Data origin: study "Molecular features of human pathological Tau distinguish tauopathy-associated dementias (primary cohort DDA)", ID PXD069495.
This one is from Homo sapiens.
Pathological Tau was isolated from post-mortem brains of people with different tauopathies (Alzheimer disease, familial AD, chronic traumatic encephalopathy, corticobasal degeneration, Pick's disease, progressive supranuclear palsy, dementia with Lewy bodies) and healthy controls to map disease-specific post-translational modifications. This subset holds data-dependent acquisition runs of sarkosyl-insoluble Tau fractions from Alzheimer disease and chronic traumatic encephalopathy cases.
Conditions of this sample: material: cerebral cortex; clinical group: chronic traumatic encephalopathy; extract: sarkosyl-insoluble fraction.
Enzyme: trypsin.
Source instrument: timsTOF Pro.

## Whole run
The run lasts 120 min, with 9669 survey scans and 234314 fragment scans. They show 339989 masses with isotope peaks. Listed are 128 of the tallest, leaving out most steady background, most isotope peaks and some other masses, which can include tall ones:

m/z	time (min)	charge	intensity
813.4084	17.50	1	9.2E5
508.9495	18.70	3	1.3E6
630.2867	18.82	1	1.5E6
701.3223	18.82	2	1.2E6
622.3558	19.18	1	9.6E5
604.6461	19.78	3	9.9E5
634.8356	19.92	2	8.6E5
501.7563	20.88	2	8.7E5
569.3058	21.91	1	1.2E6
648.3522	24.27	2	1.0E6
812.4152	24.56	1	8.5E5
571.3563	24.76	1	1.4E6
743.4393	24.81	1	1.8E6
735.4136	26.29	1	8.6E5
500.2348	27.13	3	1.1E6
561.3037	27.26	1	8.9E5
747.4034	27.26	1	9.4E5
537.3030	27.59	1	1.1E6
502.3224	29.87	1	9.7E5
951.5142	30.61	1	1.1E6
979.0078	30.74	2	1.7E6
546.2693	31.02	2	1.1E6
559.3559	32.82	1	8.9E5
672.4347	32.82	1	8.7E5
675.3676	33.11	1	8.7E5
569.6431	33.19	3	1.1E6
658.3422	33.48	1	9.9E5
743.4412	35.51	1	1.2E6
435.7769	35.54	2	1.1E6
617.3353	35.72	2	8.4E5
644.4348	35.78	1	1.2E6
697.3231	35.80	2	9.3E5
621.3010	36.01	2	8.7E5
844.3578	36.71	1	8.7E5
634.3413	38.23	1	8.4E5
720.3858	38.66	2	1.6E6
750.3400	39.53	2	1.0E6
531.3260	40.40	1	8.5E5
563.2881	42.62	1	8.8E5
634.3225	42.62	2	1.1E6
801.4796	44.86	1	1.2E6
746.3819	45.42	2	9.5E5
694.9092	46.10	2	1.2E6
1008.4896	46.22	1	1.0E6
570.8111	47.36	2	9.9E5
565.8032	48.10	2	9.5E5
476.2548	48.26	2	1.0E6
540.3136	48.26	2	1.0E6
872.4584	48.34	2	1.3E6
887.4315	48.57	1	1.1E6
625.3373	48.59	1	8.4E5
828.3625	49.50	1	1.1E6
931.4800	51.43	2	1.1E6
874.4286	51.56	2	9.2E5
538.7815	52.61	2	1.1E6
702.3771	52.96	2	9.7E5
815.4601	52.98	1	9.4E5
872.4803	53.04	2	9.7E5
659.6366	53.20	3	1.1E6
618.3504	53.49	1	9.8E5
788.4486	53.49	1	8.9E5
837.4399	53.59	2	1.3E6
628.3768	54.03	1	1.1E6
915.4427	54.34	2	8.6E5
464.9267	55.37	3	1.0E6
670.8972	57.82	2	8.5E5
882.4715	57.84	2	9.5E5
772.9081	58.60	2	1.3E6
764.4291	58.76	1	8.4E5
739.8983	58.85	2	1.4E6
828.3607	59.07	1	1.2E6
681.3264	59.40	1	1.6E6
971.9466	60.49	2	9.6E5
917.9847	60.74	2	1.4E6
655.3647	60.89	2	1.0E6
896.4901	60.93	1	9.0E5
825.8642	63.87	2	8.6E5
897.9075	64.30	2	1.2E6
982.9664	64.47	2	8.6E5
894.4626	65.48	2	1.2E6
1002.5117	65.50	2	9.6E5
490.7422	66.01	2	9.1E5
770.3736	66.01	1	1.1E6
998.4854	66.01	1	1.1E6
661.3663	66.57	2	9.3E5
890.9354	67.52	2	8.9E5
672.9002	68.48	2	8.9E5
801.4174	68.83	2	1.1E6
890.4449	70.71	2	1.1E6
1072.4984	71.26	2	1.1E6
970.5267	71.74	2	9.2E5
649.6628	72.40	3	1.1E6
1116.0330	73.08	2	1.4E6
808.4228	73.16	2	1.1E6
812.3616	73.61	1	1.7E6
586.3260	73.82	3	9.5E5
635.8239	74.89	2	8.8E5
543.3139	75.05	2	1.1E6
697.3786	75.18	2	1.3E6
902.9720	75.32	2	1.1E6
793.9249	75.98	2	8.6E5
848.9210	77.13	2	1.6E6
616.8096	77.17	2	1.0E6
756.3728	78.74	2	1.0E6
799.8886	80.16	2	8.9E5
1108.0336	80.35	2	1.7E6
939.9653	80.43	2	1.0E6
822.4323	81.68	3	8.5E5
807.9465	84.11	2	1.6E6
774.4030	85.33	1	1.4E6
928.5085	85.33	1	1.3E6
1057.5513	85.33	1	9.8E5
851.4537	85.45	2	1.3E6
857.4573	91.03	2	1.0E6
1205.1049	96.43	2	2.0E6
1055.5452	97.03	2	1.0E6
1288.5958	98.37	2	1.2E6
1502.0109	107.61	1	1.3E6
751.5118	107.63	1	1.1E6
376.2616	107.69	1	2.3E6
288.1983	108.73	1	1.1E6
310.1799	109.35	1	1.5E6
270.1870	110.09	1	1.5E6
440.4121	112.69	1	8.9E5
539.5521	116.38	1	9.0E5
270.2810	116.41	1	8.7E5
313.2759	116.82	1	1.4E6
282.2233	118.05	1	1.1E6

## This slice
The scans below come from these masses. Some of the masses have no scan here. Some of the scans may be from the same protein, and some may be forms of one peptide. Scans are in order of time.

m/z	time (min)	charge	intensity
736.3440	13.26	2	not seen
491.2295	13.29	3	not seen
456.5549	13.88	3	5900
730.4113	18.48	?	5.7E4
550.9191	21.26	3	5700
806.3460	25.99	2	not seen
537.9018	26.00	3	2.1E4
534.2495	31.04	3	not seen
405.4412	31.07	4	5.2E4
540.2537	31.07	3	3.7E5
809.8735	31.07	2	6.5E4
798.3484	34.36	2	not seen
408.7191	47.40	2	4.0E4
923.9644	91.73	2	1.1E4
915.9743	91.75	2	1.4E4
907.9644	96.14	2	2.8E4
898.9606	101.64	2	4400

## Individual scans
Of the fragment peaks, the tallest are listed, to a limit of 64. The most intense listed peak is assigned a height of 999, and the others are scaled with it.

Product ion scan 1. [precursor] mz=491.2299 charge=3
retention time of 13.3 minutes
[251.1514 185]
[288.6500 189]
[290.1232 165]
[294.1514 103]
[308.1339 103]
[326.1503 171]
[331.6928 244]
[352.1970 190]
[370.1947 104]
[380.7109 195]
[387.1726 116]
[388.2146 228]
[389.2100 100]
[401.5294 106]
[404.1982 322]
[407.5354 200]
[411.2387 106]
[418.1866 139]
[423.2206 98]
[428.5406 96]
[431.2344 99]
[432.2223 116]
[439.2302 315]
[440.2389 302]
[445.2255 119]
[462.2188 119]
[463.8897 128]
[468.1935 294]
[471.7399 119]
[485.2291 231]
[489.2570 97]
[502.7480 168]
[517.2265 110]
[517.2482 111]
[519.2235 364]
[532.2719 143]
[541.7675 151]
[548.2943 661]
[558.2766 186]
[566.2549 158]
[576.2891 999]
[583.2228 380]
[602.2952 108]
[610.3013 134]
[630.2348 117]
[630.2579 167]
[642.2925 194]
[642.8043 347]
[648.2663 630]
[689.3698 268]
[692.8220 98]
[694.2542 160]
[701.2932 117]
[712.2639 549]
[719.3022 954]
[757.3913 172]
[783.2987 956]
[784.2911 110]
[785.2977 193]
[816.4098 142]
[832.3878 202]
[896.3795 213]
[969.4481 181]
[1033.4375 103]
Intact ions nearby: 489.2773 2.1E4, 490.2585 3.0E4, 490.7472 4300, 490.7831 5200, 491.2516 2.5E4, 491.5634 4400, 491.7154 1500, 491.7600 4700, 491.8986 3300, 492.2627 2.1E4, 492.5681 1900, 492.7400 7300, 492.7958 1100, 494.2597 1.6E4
Explained peaks: 576.2891 (b5); 783.2987 (y6); 719.3022 (y6-CH4SO); 548.2943 (a5); 648.2663 (y5-CH4SO); 712.2639 (y5); 583.2228 (y4); 519.2235 (y4-CH4SO); 404.1982 (y3-CH4SO); 439.2302 (b4); 468.1935 (y3); 689.3698 (b6); 485.2291 (prec-H2O³⁺); 896.3795 (y7); 832.3878 (y7-CH4SO); 380.7109 (b7²⁺); 642.2925 (y10²⁺); 352.1970 (internal THL); 288.6500 (b5²⁺); 558.2766 (b5-H2O); 251.1514 (internal HL); 969.4481 (y8-CH4SO); 326.1503 (b3); 502.7480 (b9²⁺); 694.2542 (y5-H2O); 610.3013 (y10-CH4SO²⁺); 445.2255 (b8²⁺); 462.2188 (y11³⁺); 517.2265 (y8²⁺); 411.2387 (a4); 294.1514 (y2); 308.1339 (b3-H2O); 1033.4375 (y8); 692.8220 (y11²⁺); 489.2570 (internal THLH)
Assignment: STHLHLAEDC[+71.0371]M[+15.9949]K
Estimated probability: 99%
From: Syntaxin-binding protein 1 (STXBP1, P61764)

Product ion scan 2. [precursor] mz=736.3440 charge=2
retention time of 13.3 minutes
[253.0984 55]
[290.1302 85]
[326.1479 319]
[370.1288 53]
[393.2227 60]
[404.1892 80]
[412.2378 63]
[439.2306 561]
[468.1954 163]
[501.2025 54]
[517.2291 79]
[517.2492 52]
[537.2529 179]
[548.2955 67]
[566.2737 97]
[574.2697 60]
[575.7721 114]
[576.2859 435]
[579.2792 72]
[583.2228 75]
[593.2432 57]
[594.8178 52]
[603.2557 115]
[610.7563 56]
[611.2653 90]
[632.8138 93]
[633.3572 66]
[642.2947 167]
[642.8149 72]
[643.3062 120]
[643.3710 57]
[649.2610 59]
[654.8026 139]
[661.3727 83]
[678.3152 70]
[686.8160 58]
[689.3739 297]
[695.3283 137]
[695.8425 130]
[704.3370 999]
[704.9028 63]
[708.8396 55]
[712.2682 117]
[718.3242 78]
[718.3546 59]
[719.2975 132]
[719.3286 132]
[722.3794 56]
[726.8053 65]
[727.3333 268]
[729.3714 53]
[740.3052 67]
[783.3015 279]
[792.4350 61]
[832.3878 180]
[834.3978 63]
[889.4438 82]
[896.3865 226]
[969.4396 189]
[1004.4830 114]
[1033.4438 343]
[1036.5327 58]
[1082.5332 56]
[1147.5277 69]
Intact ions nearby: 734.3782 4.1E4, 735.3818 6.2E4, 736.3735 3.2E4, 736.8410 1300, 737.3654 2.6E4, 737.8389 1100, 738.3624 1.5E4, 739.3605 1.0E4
The same neutral mass as scan 1, at another charge and at about the same time. Recurring here: that scan's y3, y4, y5, y6, y7, y8, y8²⁺ and y10²⁺.
Explained peaks: 704.3370 (prec-CH4SO²⁺); 439.2306 (b4); 576.2859 (b5); 1033.4438 (y8); 326.1479 (b3); 689.3739 (b6); 783.3015 (y6); 727.3333 (prec-H2O²⁺); 896.3865 (y7); 832.3878 (y7-CH4SO); 642.2947 (y10²⁺); 468.1954 (y3); 712.2682 (y5); 1004.4830 (b9); 889.4438 (b8); 517.2291 (y8²⁺); 583.2228 (y4); 548.2955 (a5); 1082.5332 (y9-CH4SO)
Assignment: STHLHLAEDC[+71.0371]M[+15.9949]K
Estimated probability: 99%
From: Syntaxin-binding protein 1 (STXBP1, P61764)

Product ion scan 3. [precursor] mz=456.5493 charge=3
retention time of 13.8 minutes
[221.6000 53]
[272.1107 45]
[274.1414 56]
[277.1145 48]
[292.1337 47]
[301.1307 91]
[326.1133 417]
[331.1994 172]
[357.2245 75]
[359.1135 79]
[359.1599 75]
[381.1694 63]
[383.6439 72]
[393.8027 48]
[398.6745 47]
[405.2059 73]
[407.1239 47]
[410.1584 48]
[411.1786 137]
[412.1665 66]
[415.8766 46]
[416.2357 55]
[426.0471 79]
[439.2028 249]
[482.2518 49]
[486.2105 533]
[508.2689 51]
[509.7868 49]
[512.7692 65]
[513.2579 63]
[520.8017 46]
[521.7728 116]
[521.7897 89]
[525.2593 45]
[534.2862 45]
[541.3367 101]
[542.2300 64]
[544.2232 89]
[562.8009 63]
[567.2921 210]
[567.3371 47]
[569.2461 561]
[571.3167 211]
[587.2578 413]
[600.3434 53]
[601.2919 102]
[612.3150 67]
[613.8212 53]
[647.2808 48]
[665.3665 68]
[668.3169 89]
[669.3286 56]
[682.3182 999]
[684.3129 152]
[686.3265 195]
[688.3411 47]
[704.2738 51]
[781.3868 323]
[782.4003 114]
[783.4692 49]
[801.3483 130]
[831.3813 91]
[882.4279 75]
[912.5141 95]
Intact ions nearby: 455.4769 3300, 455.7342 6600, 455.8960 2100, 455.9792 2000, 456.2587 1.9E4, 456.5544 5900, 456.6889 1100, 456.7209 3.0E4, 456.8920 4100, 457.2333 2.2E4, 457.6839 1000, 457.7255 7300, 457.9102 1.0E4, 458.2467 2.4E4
Explained peaks: 682.3182 (y5); 569.2461 (b5-H2O); 486.2105 (b4); 326.1133 (y2); 587.2578 (b5); 781.3868 (y6); 439.2028 (y3); 567.2921 (y4); 686.3265 (b6); 411.1786 (b3-H2O); 801.3483 (b7); 521.7728 (b9²⁺); 301.1307 (b2); 668.3169 (b6-H2O); 882.4279 (y7); 412.1665 (b3-NH3); 512.7692 (b9-H2O²⁺); 513.2579 (b9-NH3²⁺); 525.2593 (y9-H2O²⁺)
Assignment: HYQGTVDKLC[+47.9847]R
Estimated probability: 90%
From: Syntaxin-binding protein 1 (STXBP1, P61764)

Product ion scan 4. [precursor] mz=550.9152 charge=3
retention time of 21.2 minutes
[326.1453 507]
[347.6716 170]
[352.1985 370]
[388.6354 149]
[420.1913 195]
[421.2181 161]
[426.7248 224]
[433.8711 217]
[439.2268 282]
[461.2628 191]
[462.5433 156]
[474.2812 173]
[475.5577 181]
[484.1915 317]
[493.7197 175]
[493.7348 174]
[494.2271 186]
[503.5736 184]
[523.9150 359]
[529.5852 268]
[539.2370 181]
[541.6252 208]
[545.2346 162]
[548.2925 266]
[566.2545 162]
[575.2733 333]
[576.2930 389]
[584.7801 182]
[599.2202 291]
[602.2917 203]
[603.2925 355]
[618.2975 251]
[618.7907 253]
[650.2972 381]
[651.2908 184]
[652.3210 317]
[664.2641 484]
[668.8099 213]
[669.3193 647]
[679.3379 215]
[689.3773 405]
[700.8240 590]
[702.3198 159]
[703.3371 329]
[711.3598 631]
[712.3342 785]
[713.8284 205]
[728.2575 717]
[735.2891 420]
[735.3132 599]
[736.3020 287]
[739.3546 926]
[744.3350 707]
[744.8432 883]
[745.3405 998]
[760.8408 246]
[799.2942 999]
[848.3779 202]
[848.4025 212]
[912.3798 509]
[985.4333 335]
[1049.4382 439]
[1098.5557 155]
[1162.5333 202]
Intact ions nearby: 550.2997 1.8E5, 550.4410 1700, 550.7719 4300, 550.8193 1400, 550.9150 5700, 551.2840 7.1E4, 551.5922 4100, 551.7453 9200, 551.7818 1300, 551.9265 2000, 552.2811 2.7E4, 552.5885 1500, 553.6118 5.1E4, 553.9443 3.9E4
Explained peaks: 799.2942 (y6); 745.3405 (y12²⁺ 13C2); 739.3546 (b6); 744.8432 (y12²⁺ 13C); 728.2575 (y5); 744.3350 (y12²⁺); 711.3598 (a6); 700.8240 (y11²⁺); 912.3798 (y7); 326.1453 (internal STH); 1049.4382 (y8); 650.2972 (y10²⁺); 352.1985 (internal THL); 575.2733 (b10-H2O²⁺); 484.1915 (y3); 599.2202 (y4); 426.7248 (b7²⁺); 602.2917 (b5); 1162.5333 (y9); 545.2346 (prec-NH3³⁺)
Assignment: YSTHLHLAEDC[+71.0371]M[+31.9898]K
Estimated probability: 90%
From: Syntaxin-binding protein 1 (STXBP1, P61764)

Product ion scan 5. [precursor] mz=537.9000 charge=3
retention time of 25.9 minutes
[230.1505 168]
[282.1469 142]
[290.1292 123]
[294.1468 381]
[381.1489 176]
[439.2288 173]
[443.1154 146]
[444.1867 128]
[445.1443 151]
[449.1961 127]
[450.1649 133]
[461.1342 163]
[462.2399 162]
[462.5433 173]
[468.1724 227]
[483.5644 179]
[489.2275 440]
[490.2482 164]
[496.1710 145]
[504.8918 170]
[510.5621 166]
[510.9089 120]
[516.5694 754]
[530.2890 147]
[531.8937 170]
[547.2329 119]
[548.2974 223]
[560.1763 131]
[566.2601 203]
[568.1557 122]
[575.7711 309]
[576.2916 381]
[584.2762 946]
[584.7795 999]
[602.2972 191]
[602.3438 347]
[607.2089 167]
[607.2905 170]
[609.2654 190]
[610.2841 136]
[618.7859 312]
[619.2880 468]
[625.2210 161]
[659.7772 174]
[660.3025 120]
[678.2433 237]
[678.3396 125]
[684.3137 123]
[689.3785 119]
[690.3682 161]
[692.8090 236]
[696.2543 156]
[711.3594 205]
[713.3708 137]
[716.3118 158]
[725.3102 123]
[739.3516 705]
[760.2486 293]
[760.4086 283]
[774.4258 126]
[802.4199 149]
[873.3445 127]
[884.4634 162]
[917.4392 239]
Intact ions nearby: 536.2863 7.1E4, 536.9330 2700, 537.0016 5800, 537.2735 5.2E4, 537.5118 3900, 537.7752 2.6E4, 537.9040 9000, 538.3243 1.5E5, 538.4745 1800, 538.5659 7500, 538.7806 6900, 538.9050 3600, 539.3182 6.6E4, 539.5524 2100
Relative to scan 4, this peptide measures about 39.05 Da lighter. Recurring here: scan 4's b5 and b6. Shifted by that mass: scan 4's y3 to 445.1443, y4 to 560.1763, y6 to 760.2486, y7 to 873.3445.
Explained peaks: 584.7795 (b10²⁺ 13C); 584.2762 (b10²⁺); 516.5694 (prec-CH4SO³⁺); 739.3516 (b6); 294.1468 (y2); 760.2486 (y6); 711.3594 (a6); 602.2972 (b5); 659.7772 (b11²⁺); 439.2288 (internal STHL); 531.8937 (prec-H2O³⁺); 230.1505 (y2-CH4SO); 462.2399 (b8²⁺); 716.3118 (y12-NH3²⁺); 696.2543 (y6-CH4SO); 445.1443 (y3); 496.1710 (y4-CH4SO); 560.1763 (y4); 873.3445 (y7)
Assignment: YSTHLHLAEDC[+47.9847]M[+15.9949]K
Estimated probability: 85%
From: Syntaxin-binding protein 1 (STXBP1, P61764)

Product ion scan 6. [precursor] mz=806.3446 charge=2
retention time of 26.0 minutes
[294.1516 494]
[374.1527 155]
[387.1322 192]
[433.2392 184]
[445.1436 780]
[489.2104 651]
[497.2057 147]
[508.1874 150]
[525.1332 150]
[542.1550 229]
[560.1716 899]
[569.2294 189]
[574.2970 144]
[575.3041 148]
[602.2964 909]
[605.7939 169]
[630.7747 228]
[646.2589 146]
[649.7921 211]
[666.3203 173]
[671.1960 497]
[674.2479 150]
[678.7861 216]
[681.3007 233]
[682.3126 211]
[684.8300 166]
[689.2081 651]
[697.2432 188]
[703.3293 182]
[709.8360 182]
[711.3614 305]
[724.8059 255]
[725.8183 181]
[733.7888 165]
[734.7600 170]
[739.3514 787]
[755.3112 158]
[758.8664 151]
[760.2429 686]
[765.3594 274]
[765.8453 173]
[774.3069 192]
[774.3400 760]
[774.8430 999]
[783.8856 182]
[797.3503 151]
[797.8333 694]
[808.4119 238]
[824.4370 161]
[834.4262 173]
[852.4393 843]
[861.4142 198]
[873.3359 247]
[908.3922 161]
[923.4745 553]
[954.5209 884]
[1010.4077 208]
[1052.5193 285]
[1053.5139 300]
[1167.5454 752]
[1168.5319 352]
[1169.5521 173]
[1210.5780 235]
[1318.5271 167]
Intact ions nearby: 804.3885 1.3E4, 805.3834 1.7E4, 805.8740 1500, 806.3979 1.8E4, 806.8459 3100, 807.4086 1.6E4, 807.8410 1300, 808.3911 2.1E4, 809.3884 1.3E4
Same neutral mass as scan 5, at another charge and at about the same time. Shared peaks include scan 5's b5, b6, y2, y3, y4, y6 and y7.
Explained peaks: 602.2964 (b5); 560.1716 (y4); 852.4393 (b7); 739.3514 (b6); 445.1436 (y3); 1167.5454 (b10); 797.8333 (prec-NH3²⁺); 760.2429 (y6); 489.2104 (b4); 689.2081 (y5); 923.4745 (b8); 671.1960 (y5-H2O); 294.1516 (y2); 711.3614 (a6); 1053.5139 (b9 13C); 1052.5193 (b9); 724.8059 (y12²⁺); 873.3359 (y7); 681.3007 (y11²⁺); 542.1550 (y4-H2O); 630.7747 (y10²⁺); 1010.4077 (y8); 834.4262 (b7-H2O); 1318.5271 (b11); 797.3503 (prec-H2O²⁺); 574.2970 (a5)
Assignment: YSTHLHLAEDC[+47.9847]M[+15.9949]K
Estimated probability: 90%
From: Syntaxin-binding protein 1 (STXBP1, P61764)

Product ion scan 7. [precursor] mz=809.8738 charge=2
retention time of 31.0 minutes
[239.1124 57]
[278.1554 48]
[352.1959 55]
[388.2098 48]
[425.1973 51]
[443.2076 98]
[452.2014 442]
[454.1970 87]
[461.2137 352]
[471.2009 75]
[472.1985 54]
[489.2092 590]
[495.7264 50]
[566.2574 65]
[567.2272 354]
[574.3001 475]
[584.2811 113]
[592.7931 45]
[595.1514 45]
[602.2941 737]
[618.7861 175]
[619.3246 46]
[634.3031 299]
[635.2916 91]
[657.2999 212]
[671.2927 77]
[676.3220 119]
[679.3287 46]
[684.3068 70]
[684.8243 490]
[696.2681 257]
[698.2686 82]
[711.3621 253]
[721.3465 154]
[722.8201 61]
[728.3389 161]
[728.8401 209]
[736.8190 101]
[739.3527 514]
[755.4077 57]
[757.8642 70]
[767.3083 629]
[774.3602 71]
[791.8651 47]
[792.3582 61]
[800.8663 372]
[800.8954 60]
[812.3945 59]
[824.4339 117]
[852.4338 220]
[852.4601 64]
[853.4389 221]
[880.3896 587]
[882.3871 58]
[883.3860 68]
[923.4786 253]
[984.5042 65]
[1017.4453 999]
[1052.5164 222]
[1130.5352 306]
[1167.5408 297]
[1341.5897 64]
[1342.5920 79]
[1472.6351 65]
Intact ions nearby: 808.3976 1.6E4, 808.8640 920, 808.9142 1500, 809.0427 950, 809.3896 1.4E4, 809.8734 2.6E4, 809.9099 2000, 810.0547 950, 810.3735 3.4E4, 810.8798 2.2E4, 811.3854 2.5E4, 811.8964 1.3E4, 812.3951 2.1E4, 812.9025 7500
Compared with scan 4, the neutral mass is about 31.99 Da lighter. Shared peaks include scan 4's b5 and b6. Shifted by that mass: that scan's y3 to 452.2014, y4 to 567.2272, y5 to 696.2681, y6 to 767.3083, y7 to 880.3896.
Explained peaks: 1017.4453 (y8); 602.2941 (b5); 767.3083 (y6); 489.2092 (b4); 880.3896 (y7); 739.3527 (b6); 684.8243 (y11²⁺); 574.3001 (a5); 452.2014 (y3); 800.8663 (prec-H2O²⁺); 567.2272 (y4); 461.2137 (a4); 1130.5352 (y9); 634.3031 (y10²⁺); 1167.5408 (b10); 696.2681 (y5); 711.3621 (a6); 923.4786 (b8); 1052.5164 (b9); 853.4389 (b7 13C); 852.4338 (b7); 728.8401 (y12²⁺ 13C); 728.3389 (y12²⁺); 721.3465 (b6-H2O); 584.2811 (b10²⁺); 736.8190 (b12²⁺); 1342.5920 (b11 13C); 671.2927 (b11²⁺); 471.2009 (b4-H2O); 1472.6351 (b12); 1341.5897 (b11); 239.1124 (internal TH); 352.1959 (internal THL); 388.2098 (internal HLH); 278.1554 (y2)
Assignment: YSTHLHLAEDC[+71.0371]MK
Estimated probability: 99%
From: Syntaxin-binding protein 1 (STXBP1, P61764)

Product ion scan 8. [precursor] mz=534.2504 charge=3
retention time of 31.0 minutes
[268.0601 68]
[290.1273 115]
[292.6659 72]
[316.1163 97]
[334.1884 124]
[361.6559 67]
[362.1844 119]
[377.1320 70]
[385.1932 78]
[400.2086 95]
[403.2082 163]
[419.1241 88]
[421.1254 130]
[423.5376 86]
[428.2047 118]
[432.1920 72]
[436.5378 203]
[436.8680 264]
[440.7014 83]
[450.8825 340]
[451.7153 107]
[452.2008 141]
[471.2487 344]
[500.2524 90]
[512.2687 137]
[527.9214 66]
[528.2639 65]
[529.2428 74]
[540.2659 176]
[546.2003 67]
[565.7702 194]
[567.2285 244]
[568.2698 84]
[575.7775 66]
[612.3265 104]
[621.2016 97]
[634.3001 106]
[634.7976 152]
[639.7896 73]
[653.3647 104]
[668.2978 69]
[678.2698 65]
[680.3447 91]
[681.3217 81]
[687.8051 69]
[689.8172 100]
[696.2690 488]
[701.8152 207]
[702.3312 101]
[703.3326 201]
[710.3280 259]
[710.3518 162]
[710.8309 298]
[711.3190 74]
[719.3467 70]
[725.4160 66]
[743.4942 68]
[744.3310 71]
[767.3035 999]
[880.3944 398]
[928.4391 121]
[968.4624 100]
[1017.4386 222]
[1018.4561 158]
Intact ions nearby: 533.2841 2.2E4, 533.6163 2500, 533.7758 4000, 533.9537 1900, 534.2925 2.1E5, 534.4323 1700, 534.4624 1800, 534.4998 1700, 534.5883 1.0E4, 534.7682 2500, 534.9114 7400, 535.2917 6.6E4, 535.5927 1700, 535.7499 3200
Against scan 7, this peptide measures about 18.00 Da lighter. Recurring here: that scan's y3, y4, y5, y6, y7, y8 and y10²⁺. Moved by the same mass, divided by the ion's charge: that scan's y12²⁺ to 719.3467.
Explained peaks: 767.3035 (y6); 696.2690 (y5); 880.3944 (y7); 471.2487 (internal T[-18.0106]HLH); 450.8825 (y11³⁺); 710.8309 (y12-NH3²⁺); 710.3280 (y12-H2O²⁺); 567.2285 (y4); 1017.4386 (y8); 703.3326 (b6-H2O); 565.7702 (y9²⁺); 634.7976 (y10²⁺ 13C); 452.2008 (y3); 334.1884 (internal T[-18.0106]HL); 634.3001 (y10²⁺); 316.1163 (internal AED); 419.1241 (internal EDC[+71.0371]); 440.7014 (y7²⁺); 432.1920 (y7-NH3²⁺); 719.3467 (y12²⁺); 678.2698 (y5-H2O)
Assignment: YST[-18.0106]HLHLAEDC[+71.0371]MK
Estimated probability: 50%
Competing matches: YS[-18.0106]THLHLAEDC[+71.0371]MK (35%)
The doubt is over which residue is modified.
From: Syntaxin-binding protein 1 (STXBP1, P61764)

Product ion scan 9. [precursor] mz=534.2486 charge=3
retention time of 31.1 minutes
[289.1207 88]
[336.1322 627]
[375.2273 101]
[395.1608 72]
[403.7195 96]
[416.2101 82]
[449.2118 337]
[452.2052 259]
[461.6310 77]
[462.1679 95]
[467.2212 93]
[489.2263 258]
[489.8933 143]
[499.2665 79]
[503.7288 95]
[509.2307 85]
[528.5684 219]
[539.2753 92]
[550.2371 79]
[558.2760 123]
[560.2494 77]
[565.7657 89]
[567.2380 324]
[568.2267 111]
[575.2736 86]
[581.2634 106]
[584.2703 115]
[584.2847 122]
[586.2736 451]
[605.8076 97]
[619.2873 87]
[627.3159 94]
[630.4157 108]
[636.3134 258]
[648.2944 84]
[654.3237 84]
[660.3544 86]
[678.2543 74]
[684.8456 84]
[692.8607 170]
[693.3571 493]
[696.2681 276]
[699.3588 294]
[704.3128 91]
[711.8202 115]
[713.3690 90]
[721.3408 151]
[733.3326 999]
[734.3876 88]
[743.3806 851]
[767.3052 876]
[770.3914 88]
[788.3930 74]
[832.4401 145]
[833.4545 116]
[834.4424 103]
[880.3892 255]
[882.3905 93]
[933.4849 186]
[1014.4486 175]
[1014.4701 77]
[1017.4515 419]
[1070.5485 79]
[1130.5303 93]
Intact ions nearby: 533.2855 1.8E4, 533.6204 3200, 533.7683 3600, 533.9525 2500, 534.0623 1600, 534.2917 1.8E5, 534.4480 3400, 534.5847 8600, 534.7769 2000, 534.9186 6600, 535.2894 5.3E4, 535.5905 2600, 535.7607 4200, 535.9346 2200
Against scan 7, the neutral mass is about 18.01 Da lighter. Shared peaks include that scan's y3, y5, y6, y7, y8 and y9. Shifted by that mass, divided by the ion's charge: that scan's b5 to 584.2847, b6 to 721.3408, b10²⁺ to 575.2736.
Explained peaks: 767.3052 (y6); 1017.4515 (y8); 696.2681 (y5); 452.2052 (y3); 880.3892 (y7); 528.5684 (prec-NH3³⁺); 721.3408 (b6); 584.2847 (b5); 1130.5303 (y9); 565.7657 (y9²⁺); 575.2736 (b10²⁺); 509.2307 (y8²⁺); 678.2543 (y5-H2O)
Assignment: YST[-18.0106]HLHLAEDC[+71.0371]MK
Estimated probability: 50%
Competing matches: YS[-18.0106]THLHLAEDC[+71.0371]MK (35%)
The doubt is over which residue is modified.
From: Syntaxin-binding protein 1 (STXBP1, P61764)

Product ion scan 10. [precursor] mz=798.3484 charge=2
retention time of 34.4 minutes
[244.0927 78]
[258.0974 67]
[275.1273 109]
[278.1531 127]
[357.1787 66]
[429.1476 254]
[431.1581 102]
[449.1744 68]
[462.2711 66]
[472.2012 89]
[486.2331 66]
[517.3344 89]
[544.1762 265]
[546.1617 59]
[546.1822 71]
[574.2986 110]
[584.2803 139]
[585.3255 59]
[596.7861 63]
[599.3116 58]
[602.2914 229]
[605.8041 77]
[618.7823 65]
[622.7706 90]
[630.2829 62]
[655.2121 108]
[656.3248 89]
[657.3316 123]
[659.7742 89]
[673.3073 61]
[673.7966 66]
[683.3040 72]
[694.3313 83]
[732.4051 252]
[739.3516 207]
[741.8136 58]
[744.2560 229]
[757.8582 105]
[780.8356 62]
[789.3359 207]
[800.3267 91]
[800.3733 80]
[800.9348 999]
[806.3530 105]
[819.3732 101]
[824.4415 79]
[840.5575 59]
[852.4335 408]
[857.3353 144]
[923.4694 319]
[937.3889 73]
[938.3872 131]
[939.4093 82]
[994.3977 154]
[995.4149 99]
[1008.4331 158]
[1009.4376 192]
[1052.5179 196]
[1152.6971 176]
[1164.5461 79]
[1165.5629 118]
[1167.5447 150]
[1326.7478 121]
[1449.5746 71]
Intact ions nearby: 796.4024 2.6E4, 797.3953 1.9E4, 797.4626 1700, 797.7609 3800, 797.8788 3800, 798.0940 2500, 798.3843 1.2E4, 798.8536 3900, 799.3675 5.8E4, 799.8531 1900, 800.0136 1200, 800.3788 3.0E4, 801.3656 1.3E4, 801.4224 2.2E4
Compared with scan 6, this peptide measures about 15.99 Da lighter. The peaks in common include that scan's b5, b6, b7, b8, b9 and b10. Moved by the same mass: that scan's y2 to 278.1531, y3 to 429.1476, y4 to 544.1762, y6 to 744.2560, y7 to 857.3353.
Explained peaks: 852.4335 (b7); 923.4694 (b8); 544.1762 (y4); 429.1476 (y3); 602.2914 (b5); 744.2560 (y6); 789.3359 (prec-H2O²⁺); 739.3516 (b6); 1052.5179 (b9); 994.3977 (y8); 1167.5447 (b10); 857.3353 (y7); 584.2803 (b10²⁺); 278.1531 (y2); 574.2986 (a5); 655.2121 (y5-H2O); 622.7706 (y10²⁺); 659.7742 (b11²⁺); 824.4415 (a7); 1449.5746 (b12); 673.3073 (y11²⁺)
Assignment: YSTHLHLAEDC[+47.9847]MK
Estimated probability: 90%
From: Syntaxin-binding protein 1 (STXBP1, P61764)

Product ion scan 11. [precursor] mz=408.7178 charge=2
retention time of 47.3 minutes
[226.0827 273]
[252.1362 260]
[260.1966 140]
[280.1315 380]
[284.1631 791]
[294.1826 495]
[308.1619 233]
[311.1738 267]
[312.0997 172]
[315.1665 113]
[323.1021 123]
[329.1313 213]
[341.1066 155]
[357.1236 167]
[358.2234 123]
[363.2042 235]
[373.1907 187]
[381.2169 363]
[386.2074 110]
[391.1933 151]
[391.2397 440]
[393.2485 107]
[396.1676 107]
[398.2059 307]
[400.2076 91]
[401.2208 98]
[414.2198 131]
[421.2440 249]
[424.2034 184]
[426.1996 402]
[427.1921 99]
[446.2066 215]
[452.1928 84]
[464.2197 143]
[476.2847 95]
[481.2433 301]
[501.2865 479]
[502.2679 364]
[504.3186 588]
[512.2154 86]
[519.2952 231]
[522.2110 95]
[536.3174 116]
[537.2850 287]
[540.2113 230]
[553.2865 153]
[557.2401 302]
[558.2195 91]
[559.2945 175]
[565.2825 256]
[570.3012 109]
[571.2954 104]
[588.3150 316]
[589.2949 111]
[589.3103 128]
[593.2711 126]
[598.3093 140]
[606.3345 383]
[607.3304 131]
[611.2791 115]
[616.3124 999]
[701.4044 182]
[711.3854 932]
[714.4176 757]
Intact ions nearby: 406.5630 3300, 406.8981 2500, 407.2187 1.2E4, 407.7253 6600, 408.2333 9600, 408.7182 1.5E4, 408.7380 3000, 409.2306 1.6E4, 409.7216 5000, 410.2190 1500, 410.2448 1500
Explained peaks: 501.2865 (y4-H2O); 391.2397 (y3); 426.1996 (b4); 280.1315 (b3-H2O); 502.2679 (y4-NH3); 588.3150 (y5); 398.2059 (a4); 557.2401 (b5); 311.1738 (internal LS[-18.0106]Q); 519.2952 (y4); 540.2113 (b5-NH3); 329.1313 (internal S[-18.0106]QM); 373.1907 (internal QML); 701.4044 (y6); 260.1966 (y2); 570.3012 (y5-H2O); 571.2954 (y5-NH3); 400.2076 (prec-NH3²⁺)
Assignment: DLS[-18.0106]QMLK
Estimated probability: 70%
Competing matches: D[-18.0106]LSQMLK (15%)
The doubt is over which residue is modified.
From: Syntaxin-binding protein 1 (STXBP1, P61764) (or a close relative)

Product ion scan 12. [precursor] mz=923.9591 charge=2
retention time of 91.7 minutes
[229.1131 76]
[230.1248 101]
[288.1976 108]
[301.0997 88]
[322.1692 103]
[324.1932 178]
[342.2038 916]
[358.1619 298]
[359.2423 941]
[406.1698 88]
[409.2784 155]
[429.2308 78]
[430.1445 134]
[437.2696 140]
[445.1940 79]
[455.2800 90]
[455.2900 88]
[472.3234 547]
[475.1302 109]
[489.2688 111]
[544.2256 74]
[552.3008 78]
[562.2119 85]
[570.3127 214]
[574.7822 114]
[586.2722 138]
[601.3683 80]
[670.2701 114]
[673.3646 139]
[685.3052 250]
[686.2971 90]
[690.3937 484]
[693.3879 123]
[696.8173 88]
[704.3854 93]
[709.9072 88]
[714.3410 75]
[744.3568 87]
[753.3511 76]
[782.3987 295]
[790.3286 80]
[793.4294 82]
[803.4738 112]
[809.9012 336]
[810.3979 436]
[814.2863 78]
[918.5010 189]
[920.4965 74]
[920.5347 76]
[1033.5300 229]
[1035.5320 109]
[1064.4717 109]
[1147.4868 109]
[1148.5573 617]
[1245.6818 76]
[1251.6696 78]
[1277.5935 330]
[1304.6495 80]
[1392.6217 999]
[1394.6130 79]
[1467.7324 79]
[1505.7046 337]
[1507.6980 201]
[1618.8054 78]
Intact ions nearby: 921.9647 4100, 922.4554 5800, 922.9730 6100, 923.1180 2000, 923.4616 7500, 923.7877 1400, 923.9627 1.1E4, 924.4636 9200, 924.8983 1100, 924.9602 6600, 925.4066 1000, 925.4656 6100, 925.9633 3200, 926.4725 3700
Explained peaks: 1392.6217 (y11); 359.2423 (y3); 342.2038 (b3); 1148.5573 (y9); 472.3234 (y4); 690.3937 (y5); 810.3979 (y13²⁺ 13C); 1505.7046 (y12); 809.9012 (y13²⁺); 1277.5935 (y10); 358.1619 (internal LDE); 1033.5300 (y8); 570.3127 (b5); 918.5010 (y7); 324.1932 (b3-H2O); 437.2696 (b4-H2O); 673.3646 (y5-NH3); 574.7822 (y9²⁺); 803.4738 (y6); 475.1302 (internal DEDD); 288.1976 (y2); 455.2900 (b4); 696.8173 (y11²⁺); 744.3568 (y12-H2O²⁺); 562.2119 (internal DDLW[+31.9898]); 552.3008 (b5-H2O); 1618.8054 (y13); 753.3511 (y12²⁺)
Assignment: EVLLDEDDDLW[+31.9898]IALR
Estimated probability: 90%
From: Syntaxin-binding protein 1 (STXBP1, P61764)

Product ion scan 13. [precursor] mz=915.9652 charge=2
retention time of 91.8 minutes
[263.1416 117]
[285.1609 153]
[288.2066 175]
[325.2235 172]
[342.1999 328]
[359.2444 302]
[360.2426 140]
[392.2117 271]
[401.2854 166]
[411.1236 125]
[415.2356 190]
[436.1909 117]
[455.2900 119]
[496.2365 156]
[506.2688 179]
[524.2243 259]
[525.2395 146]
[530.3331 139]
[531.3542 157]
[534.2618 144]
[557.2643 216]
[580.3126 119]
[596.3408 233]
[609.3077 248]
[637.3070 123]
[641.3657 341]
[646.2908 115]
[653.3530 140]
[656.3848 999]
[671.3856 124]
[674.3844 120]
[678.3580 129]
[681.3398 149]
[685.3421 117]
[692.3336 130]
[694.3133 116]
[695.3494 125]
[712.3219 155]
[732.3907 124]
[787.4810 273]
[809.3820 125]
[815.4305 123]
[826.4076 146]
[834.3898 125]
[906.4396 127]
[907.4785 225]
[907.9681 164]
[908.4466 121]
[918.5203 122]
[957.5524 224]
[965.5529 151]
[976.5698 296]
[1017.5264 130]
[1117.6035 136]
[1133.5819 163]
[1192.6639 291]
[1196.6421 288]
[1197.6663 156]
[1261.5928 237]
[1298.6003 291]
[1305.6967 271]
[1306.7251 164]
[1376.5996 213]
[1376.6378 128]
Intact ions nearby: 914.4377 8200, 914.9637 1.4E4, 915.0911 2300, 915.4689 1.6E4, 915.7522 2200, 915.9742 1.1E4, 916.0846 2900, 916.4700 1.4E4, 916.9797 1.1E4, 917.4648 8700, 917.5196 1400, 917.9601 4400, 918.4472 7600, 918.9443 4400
Relative to scan 12, the neutral mass is about 15.99 Da lighter. The peaks in common include that scan's b3, b4 and y3. Moved by the same mass: that scan's y6 to 787.4810, y8 to 1017.5264, y10 to 1261.5928, y11 to 1376.6378.
Explained peaks: 342.1999 (b3); 359.2444 (y3); 787.4810 (y6); 1261.5928 (y10); 288.2066 (y2); 681.3398 (b6-H2O); 1017.5264 (y8); 1376.6378 (y11); 455.2900 (b4)
Assignment: EVLLDEDDDLW[+15.9949]IALR
Estimated probability: 70%
From: Syntaxin-binding protein 1 (STXBP1, P61764), if the peptide is right

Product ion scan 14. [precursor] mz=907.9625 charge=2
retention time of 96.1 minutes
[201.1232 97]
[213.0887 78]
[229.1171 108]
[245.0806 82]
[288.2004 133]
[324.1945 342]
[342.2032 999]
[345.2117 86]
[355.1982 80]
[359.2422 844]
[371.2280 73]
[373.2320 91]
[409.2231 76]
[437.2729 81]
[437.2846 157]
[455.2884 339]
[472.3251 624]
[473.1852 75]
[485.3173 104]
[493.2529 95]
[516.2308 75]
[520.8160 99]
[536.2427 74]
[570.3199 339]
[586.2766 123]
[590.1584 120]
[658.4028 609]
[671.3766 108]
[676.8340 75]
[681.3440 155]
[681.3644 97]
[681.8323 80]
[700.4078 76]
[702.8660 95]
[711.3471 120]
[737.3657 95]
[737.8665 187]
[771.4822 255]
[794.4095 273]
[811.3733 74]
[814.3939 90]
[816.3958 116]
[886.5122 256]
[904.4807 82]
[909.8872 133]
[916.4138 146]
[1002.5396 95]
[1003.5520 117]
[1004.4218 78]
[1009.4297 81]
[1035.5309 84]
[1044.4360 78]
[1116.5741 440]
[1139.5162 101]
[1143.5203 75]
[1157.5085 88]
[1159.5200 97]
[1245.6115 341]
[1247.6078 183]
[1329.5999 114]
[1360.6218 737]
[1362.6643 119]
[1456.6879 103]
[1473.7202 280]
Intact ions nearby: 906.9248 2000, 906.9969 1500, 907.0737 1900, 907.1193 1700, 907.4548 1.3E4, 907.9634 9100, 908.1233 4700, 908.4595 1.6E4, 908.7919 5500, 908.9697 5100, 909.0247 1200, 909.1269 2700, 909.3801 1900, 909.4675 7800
Against scan 12, this peptide measures about 31.99 Da lighter. Recurring here: scan 12's b3, b4, b5, y2, y3 and y4. Moved by the same mass: scan 12's y5 to 658.4028, y6 to 771.4822, y7 to 886.5122, y9 to 1116.5741, y10 to 1245.6115.
Explained peaks: 342.2032 (b3); 359.2422 (y3); 1360.6218 (y11); 472.3251 (y4); 658.4028 (y5); 1116.5741 (y9); 324.1945 (b3-H2O); 1245.6115 (y10); 455.2884 (b4); 570.3199 (b5); 1473.7202 (y12); 886.5122 (y7); 771.4822 (y6); 681.3440 (b6-H2O); 288.2004 (y2); 229.1171 (b2); 1456.6879 (b12); 1139.5162 (b10-H2O); 201.1232 (a2); 737.3657 (y12²⁺); 814.3939 (b7); 1157.5085 (b10); 437.2729 (b4-H2O); 1044.4360 (b9); 473.1852 (internal LDED)
Assignment: EVLLDEDDDLWIALR
Estimated probability: 99%
From: Syntaxin-binding protein 1 (STXBP1, P61764)

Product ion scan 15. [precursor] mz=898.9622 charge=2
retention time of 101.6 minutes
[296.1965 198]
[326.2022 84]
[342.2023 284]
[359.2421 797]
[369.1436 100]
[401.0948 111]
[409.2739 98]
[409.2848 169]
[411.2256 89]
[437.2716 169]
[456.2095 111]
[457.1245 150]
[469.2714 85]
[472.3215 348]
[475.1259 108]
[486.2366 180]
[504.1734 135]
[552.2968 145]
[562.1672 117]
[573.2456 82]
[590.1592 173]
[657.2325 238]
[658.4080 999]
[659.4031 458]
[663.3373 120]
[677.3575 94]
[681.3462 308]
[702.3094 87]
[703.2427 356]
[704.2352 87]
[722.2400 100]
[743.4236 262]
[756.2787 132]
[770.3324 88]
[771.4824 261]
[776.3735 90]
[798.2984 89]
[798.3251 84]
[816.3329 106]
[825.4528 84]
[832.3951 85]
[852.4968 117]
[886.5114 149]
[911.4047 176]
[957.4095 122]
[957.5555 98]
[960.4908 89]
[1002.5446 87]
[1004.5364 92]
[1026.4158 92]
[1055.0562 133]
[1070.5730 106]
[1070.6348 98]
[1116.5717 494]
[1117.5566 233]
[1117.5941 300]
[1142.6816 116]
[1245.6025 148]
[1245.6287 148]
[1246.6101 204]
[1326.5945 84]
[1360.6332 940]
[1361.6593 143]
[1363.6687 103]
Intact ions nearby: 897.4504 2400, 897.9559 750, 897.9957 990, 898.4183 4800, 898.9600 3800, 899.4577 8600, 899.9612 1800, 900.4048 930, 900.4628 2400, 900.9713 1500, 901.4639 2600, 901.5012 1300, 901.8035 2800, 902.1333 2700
Compared with scan 14, this peptide measures about 18.00 Da lighter. Shared peaks include scan 14's y3, y4, y5, y6, y7, y9, y10 and y11. Shifted by that mass: scan 14's b9 to 1026.4158.
Explained peaks: 658.4080 (y5); 1360.6332 (y11); 359.2421 (y3); 1116.5717 (y9); 472.3215 (y4); 681.3462 (b6); 342.2023 (internal LLD); 771.4824 (y6); 1246.6101 (y10 13C); 296.1965 (a3); 911.4047 (b8); 437.2716 (b4); 886.5114 (y7); 1245.6025 (y10); 552.2968 (b5); 663.3373 (b6-H2O); 475.1259 (internal DEDD); 1026.4158 (b9)
Assignment: [-18.0106]-EVLLDEDDDLWIALR
Estimated probability: 60%
From: Syntaxin-binding protein 1 (STXBP1, P61764), if the peptide is right

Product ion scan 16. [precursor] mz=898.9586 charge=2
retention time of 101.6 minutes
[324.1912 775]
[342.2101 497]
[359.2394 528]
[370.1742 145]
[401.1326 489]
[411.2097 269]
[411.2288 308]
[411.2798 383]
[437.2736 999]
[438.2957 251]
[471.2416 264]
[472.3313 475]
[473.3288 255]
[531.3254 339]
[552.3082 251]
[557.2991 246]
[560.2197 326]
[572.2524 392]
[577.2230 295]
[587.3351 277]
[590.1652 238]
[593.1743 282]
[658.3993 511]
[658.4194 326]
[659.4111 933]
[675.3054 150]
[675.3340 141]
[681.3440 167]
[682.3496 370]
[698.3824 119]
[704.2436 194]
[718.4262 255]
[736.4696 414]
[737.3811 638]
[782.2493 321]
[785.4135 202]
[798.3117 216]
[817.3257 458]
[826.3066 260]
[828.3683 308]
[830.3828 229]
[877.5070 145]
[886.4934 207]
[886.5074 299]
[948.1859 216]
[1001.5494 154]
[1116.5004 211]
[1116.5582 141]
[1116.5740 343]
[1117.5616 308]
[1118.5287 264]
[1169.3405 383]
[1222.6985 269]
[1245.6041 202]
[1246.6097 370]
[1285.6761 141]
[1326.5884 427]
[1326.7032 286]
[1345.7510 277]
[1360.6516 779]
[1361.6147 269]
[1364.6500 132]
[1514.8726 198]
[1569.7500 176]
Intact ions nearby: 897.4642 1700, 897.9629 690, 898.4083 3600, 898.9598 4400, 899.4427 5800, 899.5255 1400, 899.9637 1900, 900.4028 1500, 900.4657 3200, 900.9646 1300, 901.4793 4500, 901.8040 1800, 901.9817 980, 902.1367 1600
Compared with scan 14, this peptide measures about 18.01 Da lighter. The peaks in common include that scan's y3, y4, y5, y7, y9, y10 and y11. Shifted by that mass: that scan's b3 to 324.1912, b4 to 437.2736, b5 to 552.3082.
Explained peaks: 437.2736 (b4); 1360.6516 (y11); 324.1912 (b3); 359.2394 (y3); 658.3993 (y5); 342.2101 (y3-NH3); 472.3313 (y4); 1116.5740 (y9); 886.5074 (y7); 471.2416 (internal LLDE); 552.3082 (b5); 1245.6041 (y10); 1569.7500 (y13-NH3); 681.3440 (b6); 1001.5494 (y8)
Assignment: [-18.0106]-EVLLDEDDDLWIALR
Estimated probability: 75%
From: Syntaxin-binding protein 1 (STXBP1, P61764), if the peptide is right

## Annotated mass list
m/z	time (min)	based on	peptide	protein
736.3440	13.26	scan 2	STHLHLAEDC[+71.0371]M[+15.9949]K	STXBP1
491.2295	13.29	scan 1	STHLHLAEDC[+71.0371]M[+15.9949]K	STXBP1
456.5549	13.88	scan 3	HYQGTVDKLC[+47.9847]R	STXBP1
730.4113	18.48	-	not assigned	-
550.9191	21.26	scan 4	YSTHLHLAEDC[+71.0371]M[+31.9898]K	STXBP1
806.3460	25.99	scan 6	YSTHLHLAEDC[+47.9847]M[+15.9949]K	STXBP1
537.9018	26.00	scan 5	YSTHLHLAEDC[+47.9847]M[+15.9949]K	STXBP1
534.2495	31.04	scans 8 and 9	YST[-18.0106]HLHLAEDC[+71.0371]MK (site uncertain)	STXBP1
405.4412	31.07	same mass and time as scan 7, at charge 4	YSTHLHLAEDC[+71.0371]MK	STXBP1
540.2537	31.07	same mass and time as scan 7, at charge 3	YSTHLHLAEDC[+71.0371]MK	STXBP1
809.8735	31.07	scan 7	YSTHLHLAEDC[+71.0371]MK	STXBP1
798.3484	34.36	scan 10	YSTHLHLAEDC[+47.9847]MK	STXBP1
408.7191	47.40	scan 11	DLS[-18.0106]QMLK (site uncertain)	STXBP1 (or a close relative)
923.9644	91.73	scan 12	EVLLDEDDDLW[+31.9898]IALR	STXBP1
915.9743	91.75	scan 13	EVLLDEDDDLW[+15.9949]IALR (uncertain)	STXBP1, if the peptide is right
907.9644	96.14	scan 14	EVLLDEDDDLWIALR	STXBP1
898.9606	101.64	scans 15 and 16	[-18.0106]-EVLLDEDDDLWIALR (uncertain)	STXBP1, if the peptide is right

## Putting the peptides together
- Scans 1, 2, 3, 4, 5, 6, 7, 8, 9, 10, 11, 12 and 14: 5 peptides of Syntaxin-binding protein 1 (STXBP1, P61764). These scans cover residues 278-292, 326-332 and 344-367 of its 594 residues. 1 of the peptides could also come from a close relative. Scans 13, 15 and 16 may belong here too.